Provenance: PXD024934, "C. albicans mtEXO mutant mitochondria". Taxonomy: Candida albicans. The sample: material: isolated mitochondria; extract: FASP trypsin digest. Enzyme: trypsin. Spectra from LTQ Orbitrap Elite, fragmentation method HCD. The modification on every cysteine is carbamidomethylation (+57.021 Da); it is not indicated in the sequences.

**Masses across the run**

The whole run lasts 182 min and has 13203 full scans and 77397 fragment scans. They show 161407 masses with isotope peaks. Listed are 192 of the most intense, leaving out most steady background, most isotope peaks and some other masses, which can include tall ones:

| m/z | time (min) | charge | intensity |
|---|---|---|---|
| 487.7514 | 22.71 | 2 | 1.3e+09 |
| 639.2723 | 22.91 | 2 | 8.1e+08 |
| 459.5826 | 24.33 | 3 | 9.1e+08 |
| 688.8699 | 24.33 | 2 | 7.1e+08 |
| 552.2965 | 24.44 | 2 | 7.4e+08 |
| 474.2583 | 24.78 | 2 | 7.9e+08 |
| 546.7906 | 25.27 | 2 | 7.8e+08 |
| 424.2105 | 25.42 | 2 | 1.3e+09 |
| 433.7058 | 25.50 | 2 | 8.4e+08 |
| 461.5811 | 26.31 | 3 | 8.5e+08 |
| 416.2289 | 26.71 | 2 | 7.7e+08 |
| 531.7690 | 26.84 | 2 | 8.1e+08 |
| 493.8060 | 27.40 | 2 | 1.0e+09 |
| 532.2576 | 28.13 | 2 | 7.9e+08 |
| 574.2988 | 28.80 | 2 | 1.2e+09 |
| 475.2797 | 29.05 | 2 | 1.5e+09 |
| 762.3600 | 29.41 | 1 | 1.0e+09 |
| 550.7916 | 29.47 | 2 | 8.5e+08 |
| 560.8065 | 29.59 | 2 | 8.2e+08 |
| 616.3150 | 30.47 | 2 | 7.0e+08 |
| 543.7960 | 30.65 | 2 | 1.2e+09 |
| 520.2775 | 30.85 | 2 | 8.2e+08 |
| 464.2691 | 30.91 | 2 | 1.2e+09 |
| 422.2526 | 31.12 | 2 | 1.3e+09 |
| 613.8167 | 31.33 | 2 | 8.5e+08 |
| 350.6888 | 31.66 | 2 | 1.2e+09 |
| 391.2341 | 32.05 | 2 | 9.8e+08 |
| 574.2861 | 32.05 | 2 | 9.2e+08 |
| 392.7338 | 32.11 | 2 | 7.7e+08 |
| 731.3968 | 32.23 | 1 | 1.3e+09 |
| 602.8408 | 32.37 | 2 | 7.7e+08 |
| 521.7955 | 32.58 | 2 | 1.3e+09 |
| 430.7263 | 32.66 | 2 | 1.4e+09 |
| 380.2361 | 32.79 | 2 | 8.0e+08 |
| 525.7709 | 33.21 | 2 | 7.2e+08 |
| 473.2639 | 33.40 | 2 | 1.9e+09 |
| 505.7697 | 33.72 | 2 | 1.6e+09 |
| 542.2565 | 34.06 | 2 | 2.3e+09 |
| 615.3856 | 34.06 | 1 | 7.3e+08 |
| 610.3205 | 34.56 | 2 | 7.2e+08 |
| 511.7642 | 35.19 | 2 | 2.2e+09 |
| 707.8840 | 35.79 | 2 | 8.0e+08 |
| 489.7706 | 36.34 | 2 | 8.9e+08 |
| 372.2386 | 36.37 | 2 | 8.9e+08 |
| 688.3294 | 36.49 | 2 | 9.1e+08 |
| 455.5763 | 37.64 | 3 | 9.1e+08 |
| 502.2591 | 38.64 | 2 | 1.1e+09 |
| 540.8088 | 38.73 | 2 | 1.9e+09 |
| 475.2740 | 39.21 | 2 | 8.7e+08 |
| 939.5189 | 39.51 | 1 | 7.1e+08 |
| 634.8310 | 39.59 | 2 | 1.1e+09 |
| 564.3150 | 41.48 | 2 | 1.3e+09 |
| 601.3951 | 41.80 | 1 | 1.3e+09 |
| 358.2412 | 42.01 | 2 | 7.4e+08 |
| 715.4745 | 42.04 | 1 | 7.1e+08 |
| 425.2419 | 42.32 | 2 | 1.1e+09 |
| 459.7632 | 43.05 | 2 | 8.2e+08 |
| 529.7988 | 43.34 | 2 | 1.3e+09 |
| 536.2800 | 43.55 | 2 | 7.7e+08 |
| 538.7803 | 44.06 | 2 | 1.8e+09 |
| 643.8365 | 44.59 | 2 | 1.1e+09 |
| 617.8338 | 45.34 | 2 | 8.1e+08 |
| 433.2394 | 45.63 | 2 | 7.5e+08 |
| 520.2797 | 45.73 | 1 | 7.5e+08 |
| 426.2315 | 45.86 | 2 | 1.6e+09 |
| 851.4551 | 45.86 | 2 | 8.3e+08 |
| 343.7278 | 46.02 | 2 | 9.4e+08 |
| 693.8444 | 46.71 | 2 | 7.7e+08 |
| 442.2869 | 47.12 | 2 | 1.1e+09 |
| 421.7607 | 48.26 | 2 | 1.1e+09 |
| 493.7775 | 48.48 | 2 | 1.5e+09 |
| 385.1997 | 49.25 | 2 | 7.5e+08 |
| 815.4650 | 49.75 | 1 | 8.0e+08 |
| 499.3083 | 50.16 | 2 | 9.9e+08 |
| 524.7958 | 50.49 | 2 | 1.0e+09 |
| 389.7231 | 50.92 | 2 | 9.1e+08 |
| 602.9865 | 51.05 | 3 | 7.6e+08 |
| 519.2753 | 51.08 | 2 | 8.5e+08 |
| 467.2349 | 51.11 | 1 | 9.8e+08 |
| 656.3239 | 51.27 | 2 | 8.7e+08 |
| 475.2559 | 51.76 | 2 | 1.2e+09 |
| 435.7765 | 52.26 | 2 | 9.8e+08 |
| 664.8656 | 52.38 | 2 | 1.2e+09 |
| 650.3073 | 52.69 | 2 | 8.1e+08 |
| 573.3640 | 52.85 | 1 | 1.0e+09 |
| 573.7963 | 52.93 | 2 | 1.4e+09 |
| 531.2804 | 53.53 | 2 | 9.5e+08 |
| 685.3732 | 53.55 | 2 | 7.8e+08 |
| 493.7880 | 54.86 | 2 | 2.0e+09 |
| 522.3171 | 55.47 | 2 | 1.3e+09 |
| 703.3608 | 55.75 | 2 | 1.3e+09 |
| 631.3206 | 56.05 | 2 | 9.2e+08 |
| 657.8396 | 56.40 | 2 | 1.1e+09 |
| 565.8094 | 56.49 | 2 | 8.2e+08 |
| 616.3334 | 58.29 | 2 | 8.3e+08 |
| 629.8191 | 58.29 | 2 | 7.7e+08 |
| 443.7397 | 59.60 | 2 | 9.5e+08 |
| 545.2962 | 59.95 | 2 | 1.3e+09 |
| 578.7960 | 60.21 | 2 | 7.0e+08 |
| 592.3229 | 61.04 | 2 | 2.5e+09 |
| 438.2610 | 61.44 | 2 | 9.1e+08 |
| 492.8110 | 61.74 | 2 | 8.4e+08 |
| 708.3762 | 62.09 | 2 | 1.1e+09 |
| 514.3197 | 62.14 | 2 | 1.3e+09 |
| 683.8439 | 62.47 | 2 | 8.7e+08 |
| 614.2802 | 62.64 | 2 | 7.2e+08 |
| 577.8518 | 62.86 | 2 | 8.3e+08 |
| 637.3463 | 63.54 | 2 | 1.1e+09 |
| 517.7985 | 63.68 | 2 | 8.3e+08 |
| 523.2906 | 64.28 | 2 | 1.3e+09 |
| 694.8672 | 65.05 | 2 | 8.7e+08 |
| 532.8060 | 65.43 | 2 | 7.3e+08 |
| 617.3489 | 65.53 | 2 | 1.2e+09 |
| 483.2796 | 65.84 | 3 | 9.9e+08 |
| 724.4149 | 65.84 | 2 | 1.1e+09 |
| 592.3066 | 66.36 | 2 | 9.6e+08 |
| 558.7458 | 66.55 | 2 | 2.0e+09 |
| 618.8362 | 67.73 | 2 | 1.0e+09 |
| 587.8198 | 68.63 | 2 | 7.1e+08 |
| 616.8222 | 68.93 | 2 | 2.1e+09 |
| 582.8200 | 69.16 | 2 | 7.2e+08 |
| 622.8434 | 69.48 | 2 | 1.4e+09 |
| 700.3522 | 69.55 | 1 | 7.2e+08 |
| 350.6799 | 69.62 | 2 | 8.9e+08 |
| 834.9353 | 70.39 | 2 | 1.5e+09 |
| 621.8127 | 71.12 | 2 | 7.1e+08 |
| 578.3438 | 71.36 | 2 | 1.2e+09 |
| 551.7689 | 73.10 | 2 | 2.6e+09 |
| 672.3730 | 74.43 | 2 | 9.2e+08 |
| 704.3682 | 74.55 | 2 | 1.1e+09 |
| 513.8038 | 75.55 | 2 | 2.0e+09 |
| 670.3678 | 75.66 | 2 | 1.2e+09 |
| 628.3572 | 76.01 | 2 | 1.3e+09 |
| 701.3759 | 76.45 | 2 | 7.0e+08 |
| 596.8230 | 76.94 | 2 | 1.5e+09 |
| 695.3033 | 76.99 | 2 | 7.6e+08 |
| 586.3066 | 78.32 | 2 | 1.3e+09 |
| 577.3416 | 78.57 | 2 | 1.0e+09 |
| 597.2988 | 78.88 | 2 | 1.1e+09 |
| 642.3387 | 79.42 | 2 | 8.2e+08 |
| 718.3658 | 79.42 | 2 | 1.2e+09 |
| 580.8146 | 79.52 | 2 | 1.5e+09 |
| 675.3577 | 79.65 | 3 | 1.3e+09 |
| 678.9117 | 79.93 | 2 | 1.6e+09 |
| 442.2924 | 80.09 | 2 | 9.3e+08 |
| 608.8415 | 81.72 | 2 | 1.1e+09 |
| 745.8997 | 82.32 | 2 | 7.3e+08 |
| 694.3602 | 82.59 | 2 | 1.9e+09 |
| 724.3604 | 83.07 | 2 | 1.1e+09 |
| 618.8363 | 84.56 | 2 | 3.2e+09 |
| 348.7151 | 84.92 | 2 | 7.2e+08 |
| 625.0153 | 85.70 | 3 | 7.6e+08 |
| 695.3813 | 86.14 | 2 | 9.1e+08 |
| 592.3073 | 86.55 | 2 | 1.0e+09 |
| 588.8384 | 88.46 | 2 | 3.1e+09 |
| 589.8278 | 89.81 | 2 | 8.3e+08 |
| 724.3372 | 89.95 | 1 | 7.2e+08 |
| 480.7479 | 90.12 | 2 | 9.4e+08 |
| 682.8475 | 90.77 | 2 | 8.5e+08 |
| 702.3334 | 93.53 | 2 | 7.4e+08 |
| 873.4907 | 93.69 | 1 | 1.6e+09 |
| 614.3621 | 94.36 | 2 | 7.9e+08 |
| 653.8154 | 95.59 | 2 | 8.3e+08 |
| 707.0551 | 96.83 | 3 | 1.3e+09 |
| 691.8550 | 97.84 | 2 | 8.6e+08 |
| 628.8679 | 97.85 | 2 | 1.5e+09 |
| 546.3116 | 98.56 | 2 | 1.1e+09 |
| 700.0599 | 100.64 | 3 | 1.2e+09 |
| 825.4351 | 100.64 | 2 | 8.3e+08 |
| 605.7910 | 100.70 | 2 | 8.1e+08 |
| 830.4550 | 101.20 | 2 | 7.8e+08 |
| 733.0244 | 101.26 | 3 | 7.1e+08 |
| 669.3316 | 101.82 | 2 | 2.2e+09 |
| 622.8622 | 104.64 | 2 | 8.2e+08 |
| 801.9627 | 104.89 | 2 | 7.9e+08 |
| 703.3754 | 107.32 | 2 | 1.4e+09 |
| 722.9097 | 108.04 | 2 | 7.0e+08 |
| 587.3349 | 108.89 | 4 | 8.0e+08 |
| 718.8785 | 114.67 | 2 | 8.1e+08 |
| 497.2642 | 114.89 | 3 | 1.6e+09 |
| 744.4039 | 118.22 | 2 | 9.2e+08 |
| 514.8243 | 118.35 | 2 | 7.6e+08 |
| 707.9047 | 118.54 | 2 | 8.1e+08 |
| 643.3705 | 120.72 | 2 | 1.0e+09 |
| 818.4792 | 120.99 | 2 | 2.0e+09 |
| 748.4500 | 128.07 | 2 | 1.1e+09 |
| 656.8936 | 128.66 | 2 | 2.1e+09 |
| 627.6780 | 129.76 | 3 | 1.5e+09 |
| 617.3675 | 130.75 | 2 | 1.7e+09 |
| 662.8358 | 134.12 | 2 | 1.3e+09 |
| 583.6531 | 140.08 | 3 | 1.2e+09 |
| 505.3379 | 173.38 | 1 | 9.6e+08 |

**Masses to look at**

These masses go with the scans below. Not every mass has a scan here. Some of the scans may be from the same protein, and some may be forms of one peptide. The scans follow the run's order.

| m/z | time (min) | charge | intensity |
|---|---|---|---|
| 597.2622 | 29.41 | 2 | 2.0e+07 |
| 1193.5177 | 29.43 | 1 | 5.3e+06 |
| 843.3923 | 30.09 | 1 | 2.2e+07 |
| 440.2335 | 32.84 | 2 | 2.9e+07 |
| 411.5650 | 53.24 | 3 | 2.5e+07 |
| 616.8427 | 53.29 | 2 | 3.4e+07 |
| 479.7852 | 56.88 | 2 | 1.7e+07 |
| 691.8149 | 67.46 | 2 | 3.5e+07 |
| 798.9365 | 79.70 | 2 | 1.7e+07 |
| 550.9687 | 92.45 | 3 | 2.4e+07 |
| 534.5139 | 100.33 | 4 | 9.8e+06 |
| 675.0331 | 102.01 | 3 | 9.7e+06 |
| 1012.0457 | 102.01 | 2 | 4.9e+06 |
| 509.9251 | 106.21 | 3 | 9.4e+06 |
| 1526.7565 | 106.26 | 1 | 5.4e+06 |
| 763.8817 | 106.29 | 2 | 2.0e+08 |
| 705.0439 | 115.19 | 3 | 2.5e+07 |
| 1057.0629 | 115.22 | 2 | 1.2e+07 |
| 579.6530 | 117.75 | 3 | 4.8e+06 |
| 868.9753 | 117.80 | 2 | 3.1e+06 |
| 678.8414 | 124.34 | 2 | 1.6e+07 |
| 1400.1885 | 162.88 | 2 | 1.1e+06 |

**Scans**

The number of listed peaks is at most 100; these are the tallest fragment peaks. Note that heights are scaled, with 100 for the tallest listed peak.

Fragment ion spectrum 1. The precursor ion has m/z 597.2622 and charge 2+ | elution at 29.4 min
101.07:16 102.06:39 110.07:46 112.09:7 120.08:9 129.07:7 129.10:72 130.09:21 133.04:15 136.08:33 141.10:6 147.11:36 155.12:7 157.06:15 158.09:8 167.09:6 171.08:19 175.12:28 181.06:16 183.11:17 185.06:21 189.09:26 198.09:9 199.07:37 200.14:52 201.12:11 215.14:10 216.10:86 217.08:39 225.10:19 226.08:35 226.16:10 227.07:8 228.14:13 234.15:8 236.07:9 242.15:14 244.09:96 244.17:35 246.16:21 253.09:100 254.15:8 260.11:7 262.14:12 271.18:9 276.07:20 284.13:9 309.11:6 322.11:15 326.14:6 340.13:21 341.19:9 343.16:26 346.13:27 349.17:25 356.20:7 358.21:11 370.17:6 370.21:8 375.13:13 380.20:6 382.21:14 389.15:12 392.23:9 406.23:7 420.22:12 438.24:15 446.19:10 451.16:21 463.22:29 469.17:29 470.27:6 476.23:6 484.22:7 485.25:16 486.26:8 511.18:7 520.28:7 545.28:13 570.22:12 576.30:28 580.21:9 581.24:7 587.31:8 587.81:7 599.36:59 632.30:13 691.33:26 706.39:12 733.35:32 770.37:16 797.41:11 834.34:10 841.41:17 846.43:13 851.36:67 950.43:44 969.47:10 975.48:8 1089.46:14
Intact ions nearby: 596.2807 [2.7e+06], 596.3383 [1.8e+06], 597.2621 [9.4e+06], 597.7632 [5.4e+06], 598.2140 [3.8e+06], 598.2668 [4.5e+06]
Interpreted peaks:
  147.11 y1
  262.14 y2
  349.17 y3
  463.22 y4
  576.30 y5
  691.33 y6
  851.36 y7
  950.43 y8
  244.09 b2
  343.16 b3
  129.10 y1-H2O
  130.09 y1-NH3
  446.19 y4-NH3
  834.34 y7-NH3
  226.08 b2-H2O
  227.07 b2-NH3
  326.14 b3-NH3
  216.10 a2
  375.13 int(VCD)
  389.15 int(EVC)
  102.06 immonium E
  133.04 immonium C(cam)
Rank 1: NEVCDLNSDK
Probability: 99%

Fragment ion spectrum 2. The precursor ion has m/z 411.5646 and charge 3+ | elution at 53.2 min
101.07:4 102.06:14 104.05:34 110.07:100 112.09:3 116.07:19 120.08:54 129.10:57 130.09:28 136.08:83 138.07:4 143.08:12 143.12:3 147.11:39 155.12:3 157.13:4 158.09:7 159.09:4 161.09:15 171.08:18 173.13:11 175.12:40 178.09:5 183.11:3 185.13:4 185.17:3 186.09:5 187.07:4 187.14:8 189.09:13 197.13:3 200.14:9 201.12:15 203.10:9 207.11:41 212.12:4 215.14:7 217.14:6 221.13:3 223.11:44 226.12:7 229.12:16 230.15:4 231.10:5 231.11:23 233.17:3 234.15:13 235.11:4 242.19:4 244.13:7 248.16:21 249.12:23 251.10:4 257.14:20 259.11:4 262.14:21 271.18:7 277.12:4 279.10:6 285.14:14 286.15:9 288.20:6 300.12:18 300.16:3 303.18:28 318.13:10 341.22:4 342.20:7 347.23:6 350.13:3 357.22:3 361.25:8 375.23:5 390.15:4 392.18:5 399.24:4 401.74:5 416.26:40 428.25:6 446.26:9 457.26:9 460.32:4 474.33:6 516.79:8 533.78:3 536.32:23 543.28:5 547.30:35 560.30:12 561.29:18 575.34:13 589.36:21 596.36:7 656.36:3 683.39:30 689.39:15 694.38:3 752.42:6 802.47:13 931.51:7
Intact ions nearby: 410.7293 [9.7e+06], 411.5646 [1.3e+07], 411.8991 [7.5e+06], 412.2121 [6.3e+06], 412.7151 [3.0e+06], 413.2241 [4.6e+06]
Interpreted peaks:
  147.11 y1
  262.14 y2
  375.23 y3
  446.26 y4
  561.29 y5
  689.39 y6
  802.47 y7
  401.74 y7²⁺
  931.51 y8
  516.79 y9²⁺
  560.30 y10²⁺
  201.12 b2
  129.10 y1-H2O
  130.09 y1-NH3
  244.13 y2-H2O
  357.22 y3-H2O
  428.25 y4-H2O
  543.28 y5-H2O
  457.26 y8-H2O²⁺
  183.11 b2-H2O
  173.13 a2
  102.06 immonium E
Rank 1: ISTELKDALDK
Probability: 99%

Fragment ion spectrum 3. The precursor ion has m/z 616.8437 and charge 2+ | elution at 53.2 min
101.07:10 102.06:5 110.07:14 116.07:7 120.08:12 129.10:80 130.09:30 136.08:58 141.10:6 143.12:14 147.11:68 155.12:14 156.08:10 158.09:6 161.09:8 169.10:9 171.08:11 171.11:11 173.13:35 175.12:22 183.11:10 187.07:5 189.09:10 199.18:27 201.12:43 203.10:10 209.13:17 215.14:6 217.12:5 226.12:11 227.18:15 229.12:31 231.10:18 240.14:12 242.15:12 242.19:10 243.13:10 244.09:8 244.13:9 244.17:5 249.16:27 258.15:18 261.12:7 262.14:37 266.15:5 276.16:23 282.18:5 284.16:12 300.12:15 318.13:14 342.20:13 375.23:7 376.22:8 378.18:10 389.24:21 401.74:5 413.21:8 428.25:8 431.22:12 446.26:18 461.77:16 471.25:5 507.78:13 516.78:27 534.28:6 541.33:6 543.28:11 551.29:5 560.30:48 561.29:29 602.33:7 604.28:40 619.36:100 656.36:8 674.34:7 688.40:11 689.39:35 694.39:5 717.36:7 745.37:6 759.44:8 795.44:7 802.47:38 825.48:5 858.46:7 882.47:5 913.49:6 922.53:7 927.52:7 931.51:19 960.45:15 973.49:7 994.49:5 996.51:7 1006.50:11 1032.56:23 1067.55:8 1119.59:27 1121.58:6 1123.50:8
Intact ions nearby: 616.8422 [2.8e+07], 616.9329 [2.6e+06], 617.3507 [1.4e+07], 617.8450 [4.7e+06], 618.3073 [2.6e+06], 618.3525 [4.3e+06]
The same neutral mass as scan 2, at another charge and at about the same time. Recurring here: that scan's y4, y5, y6, y7, y7²⁺, y8, y9²⁺ and y10²⁺.
Interpreted peaks:
  147.11 y1
  262.14 y2
  375.23 y3
  446.26 y4
  561.29 y5
  689.39 y6
  802.47 y7
  401.74 y7²⁺
  931.51 y8
  1032.56 y9
  516.78 y9²⁺
  1119.59 y10
  560.30 y10²⁺
  201.12 b2
  431.22 b4
  858.46 b8
  129.10 y1-H2O
  130.09 y1-NH3
  244.13 y2-H2O
  428.25 y4-H2O
  543.28 y5-H2O
  507.78 y9-H2O²⁺
  551.29 y10-H2O²⁺
  183.11 b2-H2O
  284.16 b3-H2O
  413.21 b4-H2O
  173.13 a2
  300.12 int(STE-H2O)
  318.13 int(STE)
  102.06 immonium E
Rank 1: ISTELKDALDK
Probability: 99%

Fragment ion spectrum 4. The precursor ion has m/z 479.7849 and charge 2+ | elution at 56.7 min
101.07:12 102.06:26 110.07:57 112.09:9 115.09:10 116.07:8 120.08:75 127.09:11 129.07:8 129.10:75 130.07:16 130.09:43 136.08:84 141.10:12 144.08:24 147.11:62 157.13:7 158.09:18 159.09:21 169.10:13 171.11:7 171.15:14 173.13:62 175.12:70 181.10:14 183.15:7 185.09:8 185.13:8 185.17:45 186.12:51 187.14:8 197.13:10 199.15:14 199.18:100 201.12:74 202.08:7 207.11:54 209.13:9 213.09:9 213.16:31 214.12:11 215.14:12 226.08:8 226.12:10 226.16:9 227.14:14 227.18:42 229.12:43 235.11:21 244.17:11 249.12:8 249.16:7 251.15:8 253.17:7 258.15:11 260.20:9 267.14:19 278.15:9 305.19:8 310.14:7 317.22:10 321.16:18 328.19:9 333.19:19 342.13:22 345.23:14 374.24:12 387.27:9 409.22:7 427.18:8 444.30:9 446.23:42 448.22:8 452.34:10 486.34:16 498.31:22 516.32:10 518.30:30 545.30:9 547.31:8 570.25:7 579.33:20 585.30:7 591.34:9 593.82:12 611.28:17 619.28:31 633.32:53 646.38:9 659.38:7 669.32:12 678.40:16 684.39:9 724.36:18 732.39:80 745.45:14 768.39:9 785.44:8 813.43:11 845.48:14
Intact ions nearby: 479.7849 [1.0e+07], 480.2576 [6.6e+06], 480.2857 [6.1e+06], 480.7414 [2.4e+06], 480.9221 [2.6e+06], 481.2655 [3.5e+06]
Interpreted peaks:
  147.11 y1
  260.20 y2
  317.22 y3
  374.24 y4
  518.30 y6
  633.32 y7
  732.39 y8
  845.48 y9
  227.18 b2
  129.10 y1-H2O
  130.09 y1-NH3
  199.18 a2
  202.08 int(GSG)
  328.19 int(LVD)
Rank 1: LLVDGSGGLK
Probability: 99%

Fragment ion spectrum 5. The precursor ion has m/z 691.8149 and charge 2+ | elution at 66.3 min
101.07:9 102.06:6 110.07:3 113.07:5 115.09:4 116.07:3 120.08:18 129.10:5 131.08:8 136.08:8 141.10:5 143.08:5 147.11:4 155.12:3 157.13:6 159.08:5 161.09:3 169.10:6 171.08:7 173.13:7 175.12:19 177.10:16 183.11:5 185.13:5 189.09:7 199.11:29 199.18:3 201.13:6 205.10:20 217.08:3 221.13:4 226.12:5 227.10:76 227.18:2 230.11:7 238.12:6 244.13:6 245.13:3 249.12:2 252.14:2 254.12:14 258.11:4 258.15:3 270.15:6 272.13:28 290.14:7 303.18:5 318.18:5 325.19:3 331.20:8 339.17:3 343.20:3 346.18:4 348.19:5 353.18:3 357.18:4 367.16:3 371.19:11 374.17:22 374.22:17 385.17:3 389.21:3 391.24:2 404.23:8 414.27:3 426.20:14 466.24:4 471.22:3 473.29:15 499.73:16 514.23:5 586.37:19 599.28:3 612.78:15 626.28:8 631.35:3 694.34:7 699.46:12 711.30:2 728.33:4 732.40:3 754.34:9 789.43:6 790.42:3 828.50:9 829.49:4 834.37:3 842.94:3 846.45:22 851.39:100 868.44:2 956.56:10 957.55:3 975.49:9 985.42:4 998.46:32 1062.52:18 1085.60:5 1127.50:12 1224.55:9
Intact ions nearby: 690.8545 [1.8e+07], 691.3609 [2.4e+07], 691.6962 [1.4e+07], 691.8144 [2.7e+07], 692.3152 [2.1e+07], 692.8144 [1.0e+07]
Interpreted peaks:
  175.12 y1
  466.24 y4
  626.28 y5
  754.34 y6
  851.39 y7
  426.20 y7²⁺
  998.46 y8
  499.73 y8²⁺
  1127.50 y9
  1224.55 y10
  612.78 y10²⁺
  159.08 b2
  385.17 b4
  238.12 b3-H2O
  367.16 b4-H2O
  514.23 b5-H2O
  131.08 a2
  374.17 int(PEF)
  471.22 int(PEFP)
  599.28 int(PEFPQ)
  101.07 immonium Q
  102.06 immonium E
  120.08 immonium F
Rank 1: GTPEFPQCGFSR
Probability: 99%

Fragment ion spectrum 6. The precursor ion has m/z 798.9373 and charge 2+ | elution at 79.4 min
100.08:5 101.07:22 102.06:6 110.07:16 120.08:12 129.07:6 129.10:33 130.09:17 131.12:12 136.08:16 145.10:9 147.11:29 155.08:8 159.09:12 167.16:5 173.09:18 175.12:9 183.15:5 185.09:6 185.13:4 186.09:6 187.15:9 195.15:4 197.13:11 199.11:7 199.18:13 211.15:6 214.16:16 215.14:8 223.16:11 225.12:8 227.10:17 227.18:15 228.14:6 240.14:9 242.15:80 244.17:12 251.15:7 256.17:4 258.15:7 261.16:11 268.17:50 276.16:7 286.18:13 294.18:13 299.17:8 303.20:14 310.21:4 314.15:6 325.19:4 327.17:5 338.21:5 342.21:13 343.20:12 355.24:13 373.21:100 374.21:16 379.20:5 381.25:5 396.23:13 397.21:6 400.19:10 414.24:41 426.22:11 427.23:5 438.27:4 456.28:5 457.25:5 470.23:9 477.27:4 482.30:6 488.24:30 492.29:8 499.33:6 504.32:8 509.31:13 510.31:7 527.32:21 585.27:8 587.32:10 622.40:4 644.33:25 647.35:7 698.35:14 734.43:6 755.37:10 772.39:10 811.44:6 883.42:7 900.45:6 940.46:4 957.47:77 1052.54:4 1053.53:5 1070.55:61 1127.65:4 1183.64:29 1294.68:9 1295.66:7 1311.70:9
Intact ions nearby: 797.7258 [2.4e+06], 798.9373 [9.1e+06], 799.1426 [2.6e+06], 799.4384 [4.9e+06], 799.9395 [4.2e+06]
Interpreted peaks:
  147.11 y1
  276.16 y2
  373.21 y3
  488.24 y4
  644.33 y6
  772.39 y7
  900.45 y8
  957.47 y9
  1070.55 y10
  1183.64 y11
  1311.70 y12
  173.09 b2
  286.18 b3
  414.24 b4
  527.32 b5
  129.10 y1-H2O
  130.09 y1-NH3
  258.15 y2-H2O
  470.23 y4-H2O
  755.37 y7-NH3
  883.42 y8-NH3
  1052.54 y10-H2O
  1053.53 y10-NH3
  1294.68 y12-NH3
  647.35 y12-H2O²⁺
  155.08 b2-H2O
  268.17 b3-H2O
  396.23 b4-H2O
  397.21 b4-NH3
  509.31 b5-H2O
  622.40 b6-H2O
  145.10 a2
  499.33 a5
  186.09 int(GQ)
  187.15 int(TI-CO)
  197.13 int(TI-H2O)
  199.11 int(PE-CO)
  199.18 int(IL-CO)
  214.16 int(IQ-CO)
  215.14 int(TI)
  227.10 int(PE)
  227.18 int(IL)
  242.15 int(IQ)
  299.17 int(LGQ)
  314.15 int(GQQ)
  325.19 int(TIQ-H2O)
  343.20 int(TIQ)
  355.24 int(IQI)
  400.19 int(QGVD)
  427.23 int(LGQQ)
  456.28 int(TIQI)
  101.07 immonium Q
  102.06 immonium E
Rank 1: ATIQILGQQGVDPEK
Probability: 99%

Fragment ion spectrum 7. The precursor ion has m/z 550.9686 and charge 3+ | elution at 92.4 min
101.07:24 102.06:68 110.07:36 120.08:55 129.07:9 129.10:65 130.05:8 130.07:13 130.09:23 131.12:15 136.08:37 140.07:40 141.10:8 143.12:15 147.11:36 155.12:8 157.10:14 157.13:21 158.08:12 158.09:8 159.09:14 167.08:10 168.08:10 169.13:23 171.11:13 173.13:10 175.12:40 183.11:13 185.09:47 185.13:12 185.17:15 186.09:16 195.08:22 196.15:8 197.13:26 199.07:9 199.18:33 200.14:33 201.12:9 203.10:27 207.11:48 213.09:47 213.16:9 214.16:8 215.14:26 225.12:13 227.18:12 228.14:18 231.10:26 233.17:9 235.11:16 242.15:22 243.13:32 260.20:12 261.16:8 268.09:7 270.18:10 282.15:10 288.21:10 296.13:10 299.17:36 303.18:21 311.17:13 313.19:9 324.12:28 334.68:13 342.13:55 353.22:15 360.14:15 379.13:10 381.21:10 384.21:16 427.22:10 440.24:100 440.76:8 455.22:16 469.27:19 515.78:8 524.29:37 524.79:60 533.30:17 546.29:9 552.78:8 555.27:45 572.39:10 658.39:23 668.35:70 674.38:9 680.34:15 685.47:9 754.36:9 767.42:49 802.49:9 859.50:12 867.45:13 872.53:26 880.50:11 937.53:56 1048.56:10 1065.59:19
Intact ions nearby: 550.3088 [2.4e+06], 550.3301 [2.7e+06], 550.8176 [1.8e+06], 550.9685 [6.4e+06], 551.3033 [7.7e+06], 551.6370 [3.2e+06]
Interpreted peaks:
  175.12 y1
  303.18 y3
  440.24 y4
  555.27 y5
  668.35 y6
  334.68 y6²⁺
  767.42 y7
  384.21 y7²⁺
  880.50 y8
  440.76 y8²⁺
  937.53 y9
  469.27 y9²⁺
  1065.59 y10
  533.30 y10²⁺
  231.10 b2
  360.14 b3
  158.09 y1-NH3
  1048.56 y10-NH3
  524.29 y10-H2O²⁺
  524.79 y10-NH3²⁺
  213.09 b2-H2O
  342.13 b3-H2O
  455.22 b4-H2O
  754.36 b7-NH3
  867.45 b8-NH3
  102.06 a1
  203.10 a2
  129.07 int(GA)
  143.12 int(GL-CO)
  171.11 int(GL)
  185.17 int(LV-CO)
  186.09 int(QG)
  199.18 int(LI-CO)
  213.16 int(LV)
  214.16 int(IQ-CO)
  215.14 int(EL-CO)
  225.12 int(EL-H2O)
  227.18 int(LI)
  242.15 int(IQ)
  243.13 int(EL)
  270.18 int(GLV)
  299.17 int(IQG)
  101.07 immonium Q
  110.07 immonium H
Rank 1: ETELIQGLVLDHGAR
Probability: 99%

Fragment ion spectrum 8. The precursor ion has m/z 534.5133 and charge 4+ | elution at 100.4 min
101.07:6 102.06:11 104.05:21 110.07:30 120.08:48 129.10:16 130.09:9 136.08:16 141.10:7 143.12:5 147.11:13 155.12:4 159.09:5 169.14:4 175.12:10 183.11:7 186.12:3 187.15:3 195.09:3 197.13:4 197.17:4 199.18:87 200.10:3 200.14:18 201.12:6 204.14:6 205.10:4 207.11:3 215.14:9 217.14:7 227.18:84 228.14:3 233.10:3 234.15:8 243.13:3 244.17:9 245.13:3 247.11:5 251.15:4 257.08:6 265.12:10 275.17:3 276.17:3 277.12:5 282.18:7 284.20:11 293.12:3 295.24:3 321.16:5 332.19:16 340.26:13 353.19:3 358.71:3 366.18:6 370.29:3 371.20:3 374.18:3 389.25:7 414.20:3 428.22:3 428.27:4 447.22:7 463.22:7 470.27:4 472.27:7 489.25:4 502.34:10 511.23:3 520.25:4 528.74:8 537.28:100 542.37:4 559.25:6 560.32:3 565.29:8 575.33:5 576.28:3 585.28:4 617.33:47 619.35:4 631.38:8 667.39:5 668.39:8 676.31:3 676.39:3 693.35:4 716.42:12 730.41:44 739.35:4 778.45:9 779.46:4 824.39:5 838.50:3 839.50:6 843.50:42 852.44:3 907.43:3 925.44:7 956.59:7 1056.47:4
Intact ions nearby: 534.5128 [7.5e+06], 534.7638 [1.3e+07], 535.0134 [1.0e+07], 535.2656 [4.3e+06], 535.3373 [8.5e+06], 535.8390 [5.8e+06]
Interpreted peaks:
  147.11 y1
  234.15 y2
  371.20 y3
  428.22 y4
  565.29 y5
  693.35 y6
  824.39 y7
  925.44 y8
  463.22 y8²⁺
  1056.47 y9
  528.74 y9²⁺
  585.28 y10²⁺
  228.14 b2
  129.10 y1-H2O
  130.09 y1-NH3
  353.19 y3-H2O
  676.31 y6-NH3
  907.43 y8-H2O
  576.28 b5-NH3
  200.14 a2
  101.07 immonium Q
  102.06 immonium E
  104.05 immonium M
  110.07 immonium H
Rank 1: NLDLHMIEIMTMQHGHSK
Probability: 99%
Another precursor seems to contribute: ILILGLDGAGK [z=2] - y2 204.14, b2 227.18, y3 275.17, y4 332.19, b3 340.26, y5 447.22, y7 617.33, y8 730.41, y9 843.50, y10 956.59

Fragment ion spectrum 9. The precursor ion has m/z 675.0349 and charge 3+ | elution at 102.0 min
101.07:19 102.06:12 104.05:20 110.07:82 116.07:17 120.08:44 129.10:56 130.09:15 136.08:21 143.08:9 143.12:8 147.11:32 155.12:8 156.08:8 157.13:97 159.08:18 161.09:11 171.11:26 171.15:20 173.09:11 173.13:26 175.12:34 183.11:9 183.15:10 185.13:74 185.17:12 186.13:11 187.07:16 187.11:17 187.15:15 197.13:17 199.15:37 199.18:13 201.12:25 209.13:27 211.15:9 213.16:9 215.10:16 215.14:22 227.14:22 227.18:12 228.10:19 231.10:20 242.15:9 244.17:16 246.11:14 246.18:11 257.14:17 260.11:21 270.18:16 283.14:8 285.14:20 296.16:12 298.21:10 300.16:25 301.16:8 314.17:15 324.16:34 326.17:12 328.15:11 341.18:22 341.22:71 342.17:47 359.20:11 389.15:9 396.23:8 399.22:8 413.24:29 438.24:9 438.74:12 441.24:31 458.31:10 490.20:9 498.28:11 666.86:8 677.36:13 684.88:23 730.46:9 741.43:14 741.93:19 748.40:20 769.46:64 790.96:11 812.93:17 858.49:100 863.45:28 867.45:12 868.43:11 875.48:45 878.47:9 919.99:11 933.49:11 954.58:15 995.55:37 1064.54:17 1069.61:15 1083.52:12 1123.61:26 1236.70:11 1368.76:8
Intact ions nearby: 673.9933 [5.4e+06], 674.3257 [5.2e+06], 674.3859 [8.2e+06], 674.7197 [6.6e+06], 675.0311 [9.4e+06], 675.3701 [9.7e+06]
Interpreted peaks:
  175.12 y1
  858.49 y8
  995.55 y9
  498.28 y9²⁺
  1123.61 y10
  1236.70 y11
  748.40 y13²⁺
  812.93 y14²⁺
  863.45 y15²⁺
  919.99 y16²⁺
  185.13 b2
  298.21 b3
  157.13 a2
  389.15 int(EMQ)
  490.20 int(TEMQ)
  101.07 immonium Q
  102.06 immonium E
  104.05 immonium M
  110.07 immonium H
Rank 1: ALLTEMQIQHPTAVMIAR
Probability: 98%

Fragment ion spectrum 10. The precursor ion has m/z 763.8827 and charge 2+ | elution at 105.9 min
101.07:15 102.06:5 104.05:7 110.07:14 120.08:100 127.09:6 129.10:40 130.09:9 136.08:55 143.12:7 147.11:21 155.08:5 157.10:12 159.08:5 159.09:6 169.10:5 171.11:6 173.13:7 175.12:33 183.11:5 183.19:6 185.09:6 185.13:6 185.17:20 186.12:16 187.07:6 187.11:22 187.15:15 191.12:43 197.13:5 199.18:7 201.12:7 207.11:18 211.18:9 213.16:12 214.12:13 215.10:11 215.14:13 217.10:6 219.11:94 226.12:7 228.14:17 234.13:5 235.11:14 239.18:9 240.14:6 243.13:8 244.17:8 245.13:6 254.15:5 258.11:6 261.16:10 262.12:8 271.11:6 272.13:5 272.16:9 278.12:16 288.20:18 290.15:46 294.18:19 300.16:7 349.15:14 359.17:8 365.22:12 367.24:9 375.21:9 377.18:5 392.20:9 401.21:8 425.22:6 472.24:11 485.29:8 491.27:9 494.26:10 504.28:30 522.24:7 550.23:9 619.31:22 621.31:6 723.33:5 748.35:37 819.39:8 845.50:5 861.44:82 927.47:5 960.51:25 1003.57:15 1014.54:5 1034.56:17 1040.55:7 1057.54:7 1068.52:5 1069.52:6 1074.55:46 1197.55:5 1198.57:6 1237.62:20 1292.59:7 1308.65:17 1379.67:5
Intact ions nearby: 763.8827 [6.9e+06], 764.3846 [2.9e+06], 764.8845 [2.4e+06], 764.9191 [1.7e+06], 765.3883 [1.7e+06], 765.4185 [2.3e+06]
Interpreted peaks:
  175.12 y1
  288.20 y2
  504.28 y4
  619.31 y5
  748.35 y6
  861.44 y7
  960.51 y8
  1074.55 y9
  1237.62 y10
  1308.65 y11
  219.11 b2
  290.15 b3
  472.24 y8-NH3²⁺
  550.23 b5-NH3
  191.12 a2
  185.17 int(VL-CO)
  186.12 int(NV-CO)
  207.11 int(AY-CO)
  213.16 int(VL)
  214.12 int(NV)
  215.14 int(LE-CO)
  235.11 int(AY)
  243.13 int(LE)
  278.12 int(YN)
  349.15 int(AYN)
  377.18 int(YNV)
  102.06 immonium E
  120.08 immonium F
  136.08 immonium Y
Rank 1: FAAYNVLEDSELR
Probability: 99%

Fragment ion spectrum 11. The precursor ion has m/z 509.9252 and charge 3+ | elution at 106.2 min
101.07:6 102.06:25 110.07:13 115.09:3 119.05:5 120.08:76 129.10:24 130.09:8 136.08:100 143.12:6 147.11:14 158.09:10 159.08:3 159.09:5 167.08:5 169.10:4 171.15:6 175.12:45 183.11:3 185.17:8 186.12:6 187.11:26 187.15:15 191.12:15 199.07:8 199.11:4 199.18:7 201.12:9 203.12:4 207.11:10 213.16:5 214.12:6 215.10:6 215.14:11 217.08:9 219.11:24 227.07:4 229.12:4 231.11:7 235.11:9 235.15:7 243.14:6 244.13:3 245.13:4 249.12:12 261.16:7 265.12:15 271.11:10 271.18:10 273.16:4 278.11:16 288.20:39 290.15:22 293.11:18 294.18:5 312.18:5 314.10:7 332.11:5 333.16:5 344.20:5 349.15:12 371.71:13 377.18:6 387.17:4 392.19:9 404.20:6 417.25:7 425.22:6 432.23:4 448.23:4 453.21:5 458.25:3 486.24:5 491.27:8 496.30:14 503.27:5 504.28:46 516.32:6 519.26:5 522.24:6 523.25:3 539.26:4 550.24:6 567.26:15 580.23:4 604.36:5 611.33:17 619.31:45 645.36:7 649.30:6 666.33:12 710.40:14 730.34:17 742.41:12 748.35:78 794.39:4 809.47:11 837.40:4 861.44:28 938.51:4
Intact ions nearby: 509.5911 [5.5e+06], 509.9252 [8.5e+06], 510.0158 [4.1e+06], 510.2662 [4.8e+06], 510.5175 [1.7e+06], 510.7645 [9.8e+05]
Interpreted peaks:
  175.12 y1
  288.20 y2
  417.25 y3
  504.28 y4
  619.31 y5
  748.35 y6
  861.44 y7
  219.11 b2
  290.15 b3
  453.21 b4
  567.26 b5
  666.33 b6
  158.09 y1-NH3
  271.18 y2-NH3
  244.13 y4-NH3²⁺
  730.34 y6-H2O
  649.30 b6-NH3
  191.12 a2
  425.22 a4
  539.26 a5
  185.17 int(VL-CO)
  186.12 int(NV-CO)
  199.07 int(SE-H2O)
  207.11 int(AY-CO)
  213.16 int(VL)
  214.12 int(NV)
  215.14 int(LE-CO)
  217.08 int(SE)
  235.11 int(AY)
  243.14 int(LE)
  278.11 int(YN)
  314.10 int(EDS-H2O)
  332.11 int(EDS)
  349.15 int(AYN)
  377.18 int(YNV)
  102.06 immonium E
  120.08 immonium F
  136.08 immonium Y
Rank 1: FAAYNVLEDSELR isolated at M+1
Probability: 99%

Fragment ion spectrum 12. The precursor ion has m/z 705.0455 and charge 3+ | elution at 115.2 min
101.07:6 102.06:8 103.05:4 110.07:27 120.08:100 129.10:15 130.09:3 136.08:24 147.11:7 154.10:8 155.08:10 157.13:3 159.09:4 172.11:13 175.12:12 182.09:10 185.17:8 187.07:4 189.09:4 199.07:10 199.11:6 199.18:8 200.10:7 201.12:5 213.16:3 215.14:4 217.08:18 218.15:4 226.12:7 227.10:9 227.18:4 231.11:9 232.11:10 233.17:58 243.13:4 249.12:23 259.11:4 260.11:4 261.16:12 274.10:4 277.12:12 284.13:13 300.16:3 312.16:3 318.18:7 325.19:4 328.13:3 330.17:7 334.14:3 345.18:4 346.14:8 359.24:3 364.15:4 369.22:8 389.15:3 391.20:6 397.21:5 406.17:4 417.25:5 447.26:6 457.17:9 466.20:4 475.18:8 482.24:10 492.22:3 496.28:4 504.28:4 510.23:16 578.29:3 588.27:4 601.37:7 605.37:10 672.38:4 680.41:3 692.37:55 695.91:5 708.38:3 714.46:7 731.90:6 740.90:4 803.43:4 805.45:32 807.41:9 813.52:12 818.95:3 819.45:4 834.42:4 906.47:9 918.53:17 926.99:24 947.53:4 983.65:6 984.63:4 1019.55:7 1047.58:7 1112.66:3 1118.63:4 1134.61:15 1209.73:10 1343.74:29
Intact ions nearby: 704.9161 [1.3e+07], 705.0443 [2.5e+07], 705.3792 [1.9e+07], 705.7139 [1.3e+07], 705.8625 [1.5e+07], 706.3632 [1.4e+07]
Interpreted peaks:
  175.12 y1
  359.24 y3
  318.18 y5²⁺
  692.37 y6
  807.41 y7
  906.47 y8
  1019.55 y9
  1118.63 y10
  1343.74 y12
  672.38 y12²⁺
  740.90 y13²⁺
  818.95 y15²⁺
  926.99 y17²⁺
  261.16 b2
  731.90 y13-H2O²⁺
  233.17 a2
  274.10 int(SEG)
  312.16 int(ISE-H2O)
  325.19 int(PQV)
  330.17 int(ISE)
  334.14 int(GFE)
  101.07 immonium Q
  102.06 immonium E
  110.07 immonium H
  120.08 immonium F
  819.45 y15²⁺+i
Rank 1: FISEGVHPQVIVDGFEIAR
Probability: 99%
Another precursor seems to contribute: EFSELLSTISER [z=2] - b2 277.12, b3 364.15, y3 391.20, y4 504.28, y7 805.45, y8 918.53, y9 1047.58, y10 1134.61

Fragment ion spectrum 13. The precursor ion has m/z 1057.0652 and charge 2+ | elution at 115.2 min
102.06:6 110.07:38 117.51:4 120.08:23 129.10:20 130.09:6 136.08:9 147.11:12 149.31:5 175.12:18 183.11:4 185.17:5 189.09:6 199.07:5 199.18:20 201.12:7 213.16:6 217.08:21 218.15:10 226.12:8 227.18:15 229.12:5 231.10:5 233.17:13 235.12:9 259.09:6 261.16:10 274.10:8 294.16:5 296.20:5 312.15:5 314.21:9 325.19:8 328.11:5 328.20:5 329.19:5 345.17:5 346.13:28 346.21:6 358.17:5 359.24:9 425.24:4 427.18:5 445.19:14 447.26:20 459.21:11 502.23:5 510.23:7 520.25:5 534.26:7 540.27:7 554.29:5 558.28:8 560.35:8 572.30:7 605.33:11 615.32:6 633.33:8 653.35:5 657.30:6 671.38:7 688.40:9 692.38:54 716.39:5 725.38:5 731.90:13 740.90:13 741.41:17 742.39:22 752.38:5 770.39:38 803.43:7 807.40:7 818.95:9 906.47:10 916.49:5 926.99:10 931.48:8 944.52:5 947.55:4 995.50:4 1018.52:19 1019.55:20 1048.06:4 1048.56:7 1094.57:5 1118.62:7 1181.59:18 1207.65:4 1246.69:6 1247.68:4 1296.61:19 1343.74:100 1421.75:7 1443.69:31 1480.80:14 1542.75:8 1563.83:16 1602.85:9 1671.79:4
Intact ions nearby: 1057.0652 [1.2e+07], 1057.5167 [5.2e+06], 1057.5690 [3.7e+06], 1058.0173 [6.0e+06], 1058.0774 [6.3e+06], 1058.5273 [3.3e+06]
The same neutral mass as scan 12, in a different charge state and at about the same time. Recurring here: that scan's y7, y8, y9, y10, y12, y13²⁺, y15²⁺ and y17²⁺.
Interpreted peaks:
  175.12 y1
  359.24 y3
  692.38 y6
  807.40 y7
  906.47 y8
  1019.55 y9
  1118.62 y10
  1246.69 y11
  1343.74 y12
  1480.80 y13
  740.90 y13²⁺
  818.95 y15²⁺
  926.99 y17²⁺
  261.16 b2
  534.26 b5
  633.33 b6
  770.39 b7
  995.50 b9
  1094.57 b10
  1207.65 b11
  1421.75 b13
  731.90 y13-H2O²⁺
  615.32 b6-H2O
  752.38 b7-H2O
  233.17 a2
  605.33 a6
  742.39 a7
  1048.06 prec-H2O²⁺
  1048.56 prec-NH3²⁺
  183.11 int(IS-H2O)
  185.17 int(VI-CO)
  189.09 int(SE-CO)
  199.07 int(SE-H2O)
  201.12 int(IS)
  213.16 int(VI)
  217.08 int(SE)
  226.12 int(PQ)
  235.12 int(HP)
  274.10 int(SEG)
  294.16 int(GVH)
  325.19 int(PQV)
  102.06 immonium E
  110.07 immonium H
  120.08 immonium F
  741.41 y13²⁺+i
Rank 1: FISEGVHPQVIVDGFEIAR
Probability: 99%
Another precursor seems to contribute: LLSEEVFDYSQDQLTQAK [z=2] - y1 147.11, y2 218.15, b2 227.18, b3 314.21, y3 346.21, y4 447.26, y5 560.35, b5 572.30, y6 688.40, y7 803.43, y8 931.48, y9 1018.52, y10 1181.59, y11 1296.61, y12 1443.69, y13 1542.75, y14 1671.79

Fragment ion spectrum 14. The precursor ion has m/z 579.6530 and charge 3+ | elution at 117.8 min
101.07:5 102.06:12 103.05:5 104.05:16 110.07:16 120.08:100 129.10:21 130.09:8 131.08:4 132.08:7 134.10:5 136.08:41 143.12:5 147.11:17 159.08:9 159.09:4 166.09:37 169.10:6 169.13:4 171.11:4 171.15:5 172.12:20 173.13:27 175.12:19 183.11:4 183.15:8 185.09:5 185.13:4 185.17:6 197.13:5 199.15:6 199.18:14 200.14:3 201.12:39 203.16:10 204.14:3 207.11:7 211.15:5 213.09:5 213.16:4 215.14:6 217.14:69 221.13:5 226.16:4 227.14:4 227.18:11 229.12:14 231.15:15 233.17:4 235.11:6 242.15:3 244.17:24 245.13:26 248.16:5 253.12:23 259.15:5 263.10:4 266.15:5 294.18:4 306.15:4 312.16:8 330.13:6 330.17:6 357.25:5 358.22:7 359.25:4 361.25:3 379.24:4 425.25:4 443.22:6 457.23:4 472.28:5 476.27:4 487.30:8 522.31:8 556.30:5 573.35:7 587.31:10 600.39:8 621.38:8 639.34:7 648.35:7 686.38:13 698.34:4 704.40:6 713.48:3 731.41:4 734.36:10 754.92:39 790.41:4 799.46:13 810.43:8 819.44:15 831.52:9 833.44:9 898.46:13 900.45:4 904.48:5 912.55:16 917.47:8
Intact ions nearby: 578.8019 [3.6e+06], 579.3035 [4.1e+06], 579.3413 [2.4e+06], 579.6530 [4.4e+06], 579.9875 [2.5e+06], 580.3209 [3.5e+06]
Interpreted peaks:
  175.12 y1
  359.25 y3
  487.30 y4
  600.39 y5
  713.48 y6
  573.35 y9²⁺
  704.40 y11²⁺
  754.92 y12²⁺
  819.44 y13²⁺
  229.12 b2
  330.17 b3
  810.43 y13-H2O²⁺
  312.16 b3-H2O
  201.12 a2
  101.07 immonium Q
  102.06 immonium E
  120.08 immonium F
Rank 1: VETFDREFLLQIAR
Probability: 99%
Another precursor seems to contribute: MILLVDDLPK [z=2] - y1 147.11, y2 244.17, b2 245.13, y3 357.25, b3 358.22, y4 472.28, y5 587.31, y6 686.38, y7 799.46, y8 912.55

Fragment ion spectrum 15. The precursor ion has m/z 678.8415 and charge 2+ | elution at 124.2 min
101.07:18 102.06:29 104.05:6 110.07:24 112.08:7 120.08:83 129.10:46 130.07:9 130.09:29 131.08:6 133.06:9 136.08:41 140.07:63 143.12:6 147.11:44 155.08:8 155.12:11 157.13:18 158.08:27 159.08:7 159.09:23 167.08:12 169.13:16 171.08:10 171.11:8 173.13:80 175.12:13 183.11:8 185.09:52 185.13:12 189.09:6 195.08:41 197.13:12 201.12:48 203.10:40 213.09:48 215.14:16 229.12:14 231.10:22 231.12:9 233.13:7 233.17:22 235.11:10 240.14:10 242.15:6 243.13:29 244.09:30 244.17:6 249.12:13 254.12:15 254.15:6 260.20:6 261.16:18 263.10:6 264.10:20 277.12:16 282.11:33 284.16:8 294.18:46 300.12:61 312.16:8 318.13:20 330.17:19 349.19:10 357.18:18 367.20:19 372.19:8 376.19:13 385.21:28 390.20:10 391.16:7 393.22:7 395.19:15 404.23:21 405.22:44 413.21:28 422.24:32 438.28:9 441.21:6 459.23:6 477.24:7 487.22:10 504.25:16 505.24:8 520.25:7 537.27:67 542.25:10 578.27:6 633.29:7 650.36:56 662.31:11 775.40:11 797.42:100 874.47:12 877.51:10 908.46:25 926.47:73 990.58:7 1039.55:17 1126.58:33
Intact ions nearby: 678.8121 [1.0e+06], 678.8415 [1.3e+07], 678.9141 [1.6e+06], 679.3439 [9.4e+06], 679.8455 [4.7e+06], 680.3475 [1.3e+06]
Interpreted peaks:
  147.11 y1
  294.18 y2
  422.24 y3
  537.27 y4
  650.36 y5
  797.42 y6
  926.47 y7
  1039.55 y8
  1126.58 y9
  231.10 b2
  318.13 b3
  129.10 y1-H2O
  130.09 y1-NH3
  404.23 y3-H2O
  405.22 y3-NH3
  520.25 y4-NH3
  908.46 y7-H2O
  213.09 b2-H2O
  300.12 b3-H2O
  413.21 b4-H2O
  542.25 b5-H2O
  102.06 a1
  203.10 a2
  171.08 int(TS-H2O)
  173.13 int(SL-CO)
  183.11 int(SL-H2O)
  189.09 int(TS)
  201.12 int(SL)
  215.14 int(LE-CO)
  229.12 int(LD)
  233.17 int(FL-CO)
  243.13 int(LE)
  244.09 int(DQ)
  249.12 int(EF-CO)
  261.16 int(FL)
  277.12 int(EF)
  312.16 int(SLE-H2O)
  330.17 int(SLE)
  357.18 int(LDQ)
  372.19 int(LEF-H2O)
  376.19 int(FLD)
  390.20 int(LEF)
  477.24 int(SLEF)
  504.25 int(FLDQ)
  101.07 immonium Q
  120.08 immonium F
Rank 1: ETSLEFLDQFK
Probability: 99%

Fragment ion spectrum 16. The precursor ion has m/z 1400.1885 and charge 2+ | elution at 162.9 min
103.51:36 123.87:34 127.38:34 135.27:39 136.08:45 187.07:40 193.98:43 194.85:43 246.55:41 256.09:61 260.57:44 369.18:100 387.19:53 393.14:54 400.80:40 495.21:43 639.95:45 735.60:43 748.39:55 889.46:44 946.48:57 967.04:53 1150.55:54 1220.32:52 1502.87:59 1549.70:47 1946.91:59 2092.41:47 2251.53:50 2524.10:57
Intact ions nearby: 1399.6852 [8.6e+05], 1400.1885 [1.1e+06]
Interpreted peaks:
  748.39 y7
  187.07 b2
  387.19 b4
  256.09 b3-H2O
  369.18 b4-H2O
  136.08 immonium Y
Rank 1: DASILPGAGAFWLSCNNYLLQSDASK isolated at M+1
Probability: 40%
Also possible: DASILPGAGAFWLSCNN(deam)YLLQSDASK [10%]; DASILPGAGAFWLSCN(deam)NYLLQSDASK [10%]

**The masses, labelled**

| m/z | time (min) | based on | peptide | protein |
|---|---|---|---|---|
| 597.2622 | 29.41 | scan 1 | NEVCDLNSDK | CCT6 |
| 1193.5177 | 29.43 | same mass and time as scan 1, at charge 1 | NEVCDLNSDK | CCT6 |
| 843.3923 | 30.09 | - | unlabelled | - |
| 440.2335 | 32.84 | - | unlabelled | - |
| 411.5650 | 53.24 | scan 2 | ISTELKDALDK | Monothiol glutaredoxin-5, mitochondrial (Q59PW1) |
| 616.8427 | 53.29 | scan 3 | ISTELKDALDK | Monothiol glutaredoxin-5, mitochondrial (Q59PW1) |
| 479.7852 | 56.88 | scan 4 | LLVDGSGGLK | CCT6 |
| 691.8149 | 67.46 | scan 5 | GTPEFPQCGFSR | Monothiol glutaredoxin-5, mitochondrial (Q59PW1) |
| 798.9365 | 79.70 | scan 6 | ATIQILGQQGVDPEK | Monothiol glutaredoxin-5, mitochondrial (Q59PW1) |
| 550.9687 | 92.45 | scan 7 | ETELIQGLVLDHGAR | CCT6 |
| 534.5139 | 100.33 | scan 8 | NLDLHMIEIMTMQHGHSK | CCT6 |
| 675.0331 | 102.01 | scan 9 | ALLTEMQIQHPTAVMIAR | CCT6 |
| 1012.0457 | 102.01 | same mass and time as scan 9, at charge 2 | ALLTEMQIQHPTAVMIAR | CCT6 |
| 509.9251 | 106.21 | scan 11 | FAAYNVLEDSELR isolated at M+1 | Monothiol glutaredoxin-5, mitochondrial (Q59PW1) |
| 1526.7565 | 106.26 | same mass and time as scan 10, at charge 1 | FAAYNVLEDSELR | Monothiol glutaredoxin-5, mitochondrial (Q59PW1) |
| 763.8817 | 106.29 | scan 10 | FAAYNVLEDSELR | Monothiol glutaredoxin-5, mitochondrial (Q59PW1) |
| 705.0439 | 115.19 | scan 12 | FISEGVHPQVIVDGFEIAR | CCT6 |
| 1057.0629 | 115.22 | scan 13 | FISEGVHPQVIVDGFEIAR | CCT6 |
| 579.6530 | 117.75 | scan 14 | VETFDREFLLQIAR | CCT6 |
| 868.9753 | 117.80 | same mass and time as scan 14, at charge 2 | VETFDREFLLQIAR | CCT6 |
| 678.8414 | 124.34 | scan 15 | ETSLEFLDQFK | CCT6 |
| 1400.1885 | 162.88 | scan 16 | DASILPGAGAFWLSCNNYLLQSDASK isolated at M+1 (only a guess) | CCT6, if the peptide is right |

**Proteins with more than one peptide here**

- Scans 1, 4, 7, 8, 9, 12, 13, 14 and 15: 8 peptides of T-complex protein 1 subunit zeta (CCT6, A0A1D8PMN9). These scans cover residues 47-56, 63-80, 110-139, 142-155, 188-220 and 282-291 of its 559 residues. Scan 16 may belong here too.
- Scans 2, 3, 5, 6, 10 and 11: 4 peptides of Monothiol glutaredoxin-5, mitochondrial (CAALFM_C107630WA, Q59PW1). These scans cover residues 39-49 and 62-101 of its 175 residues.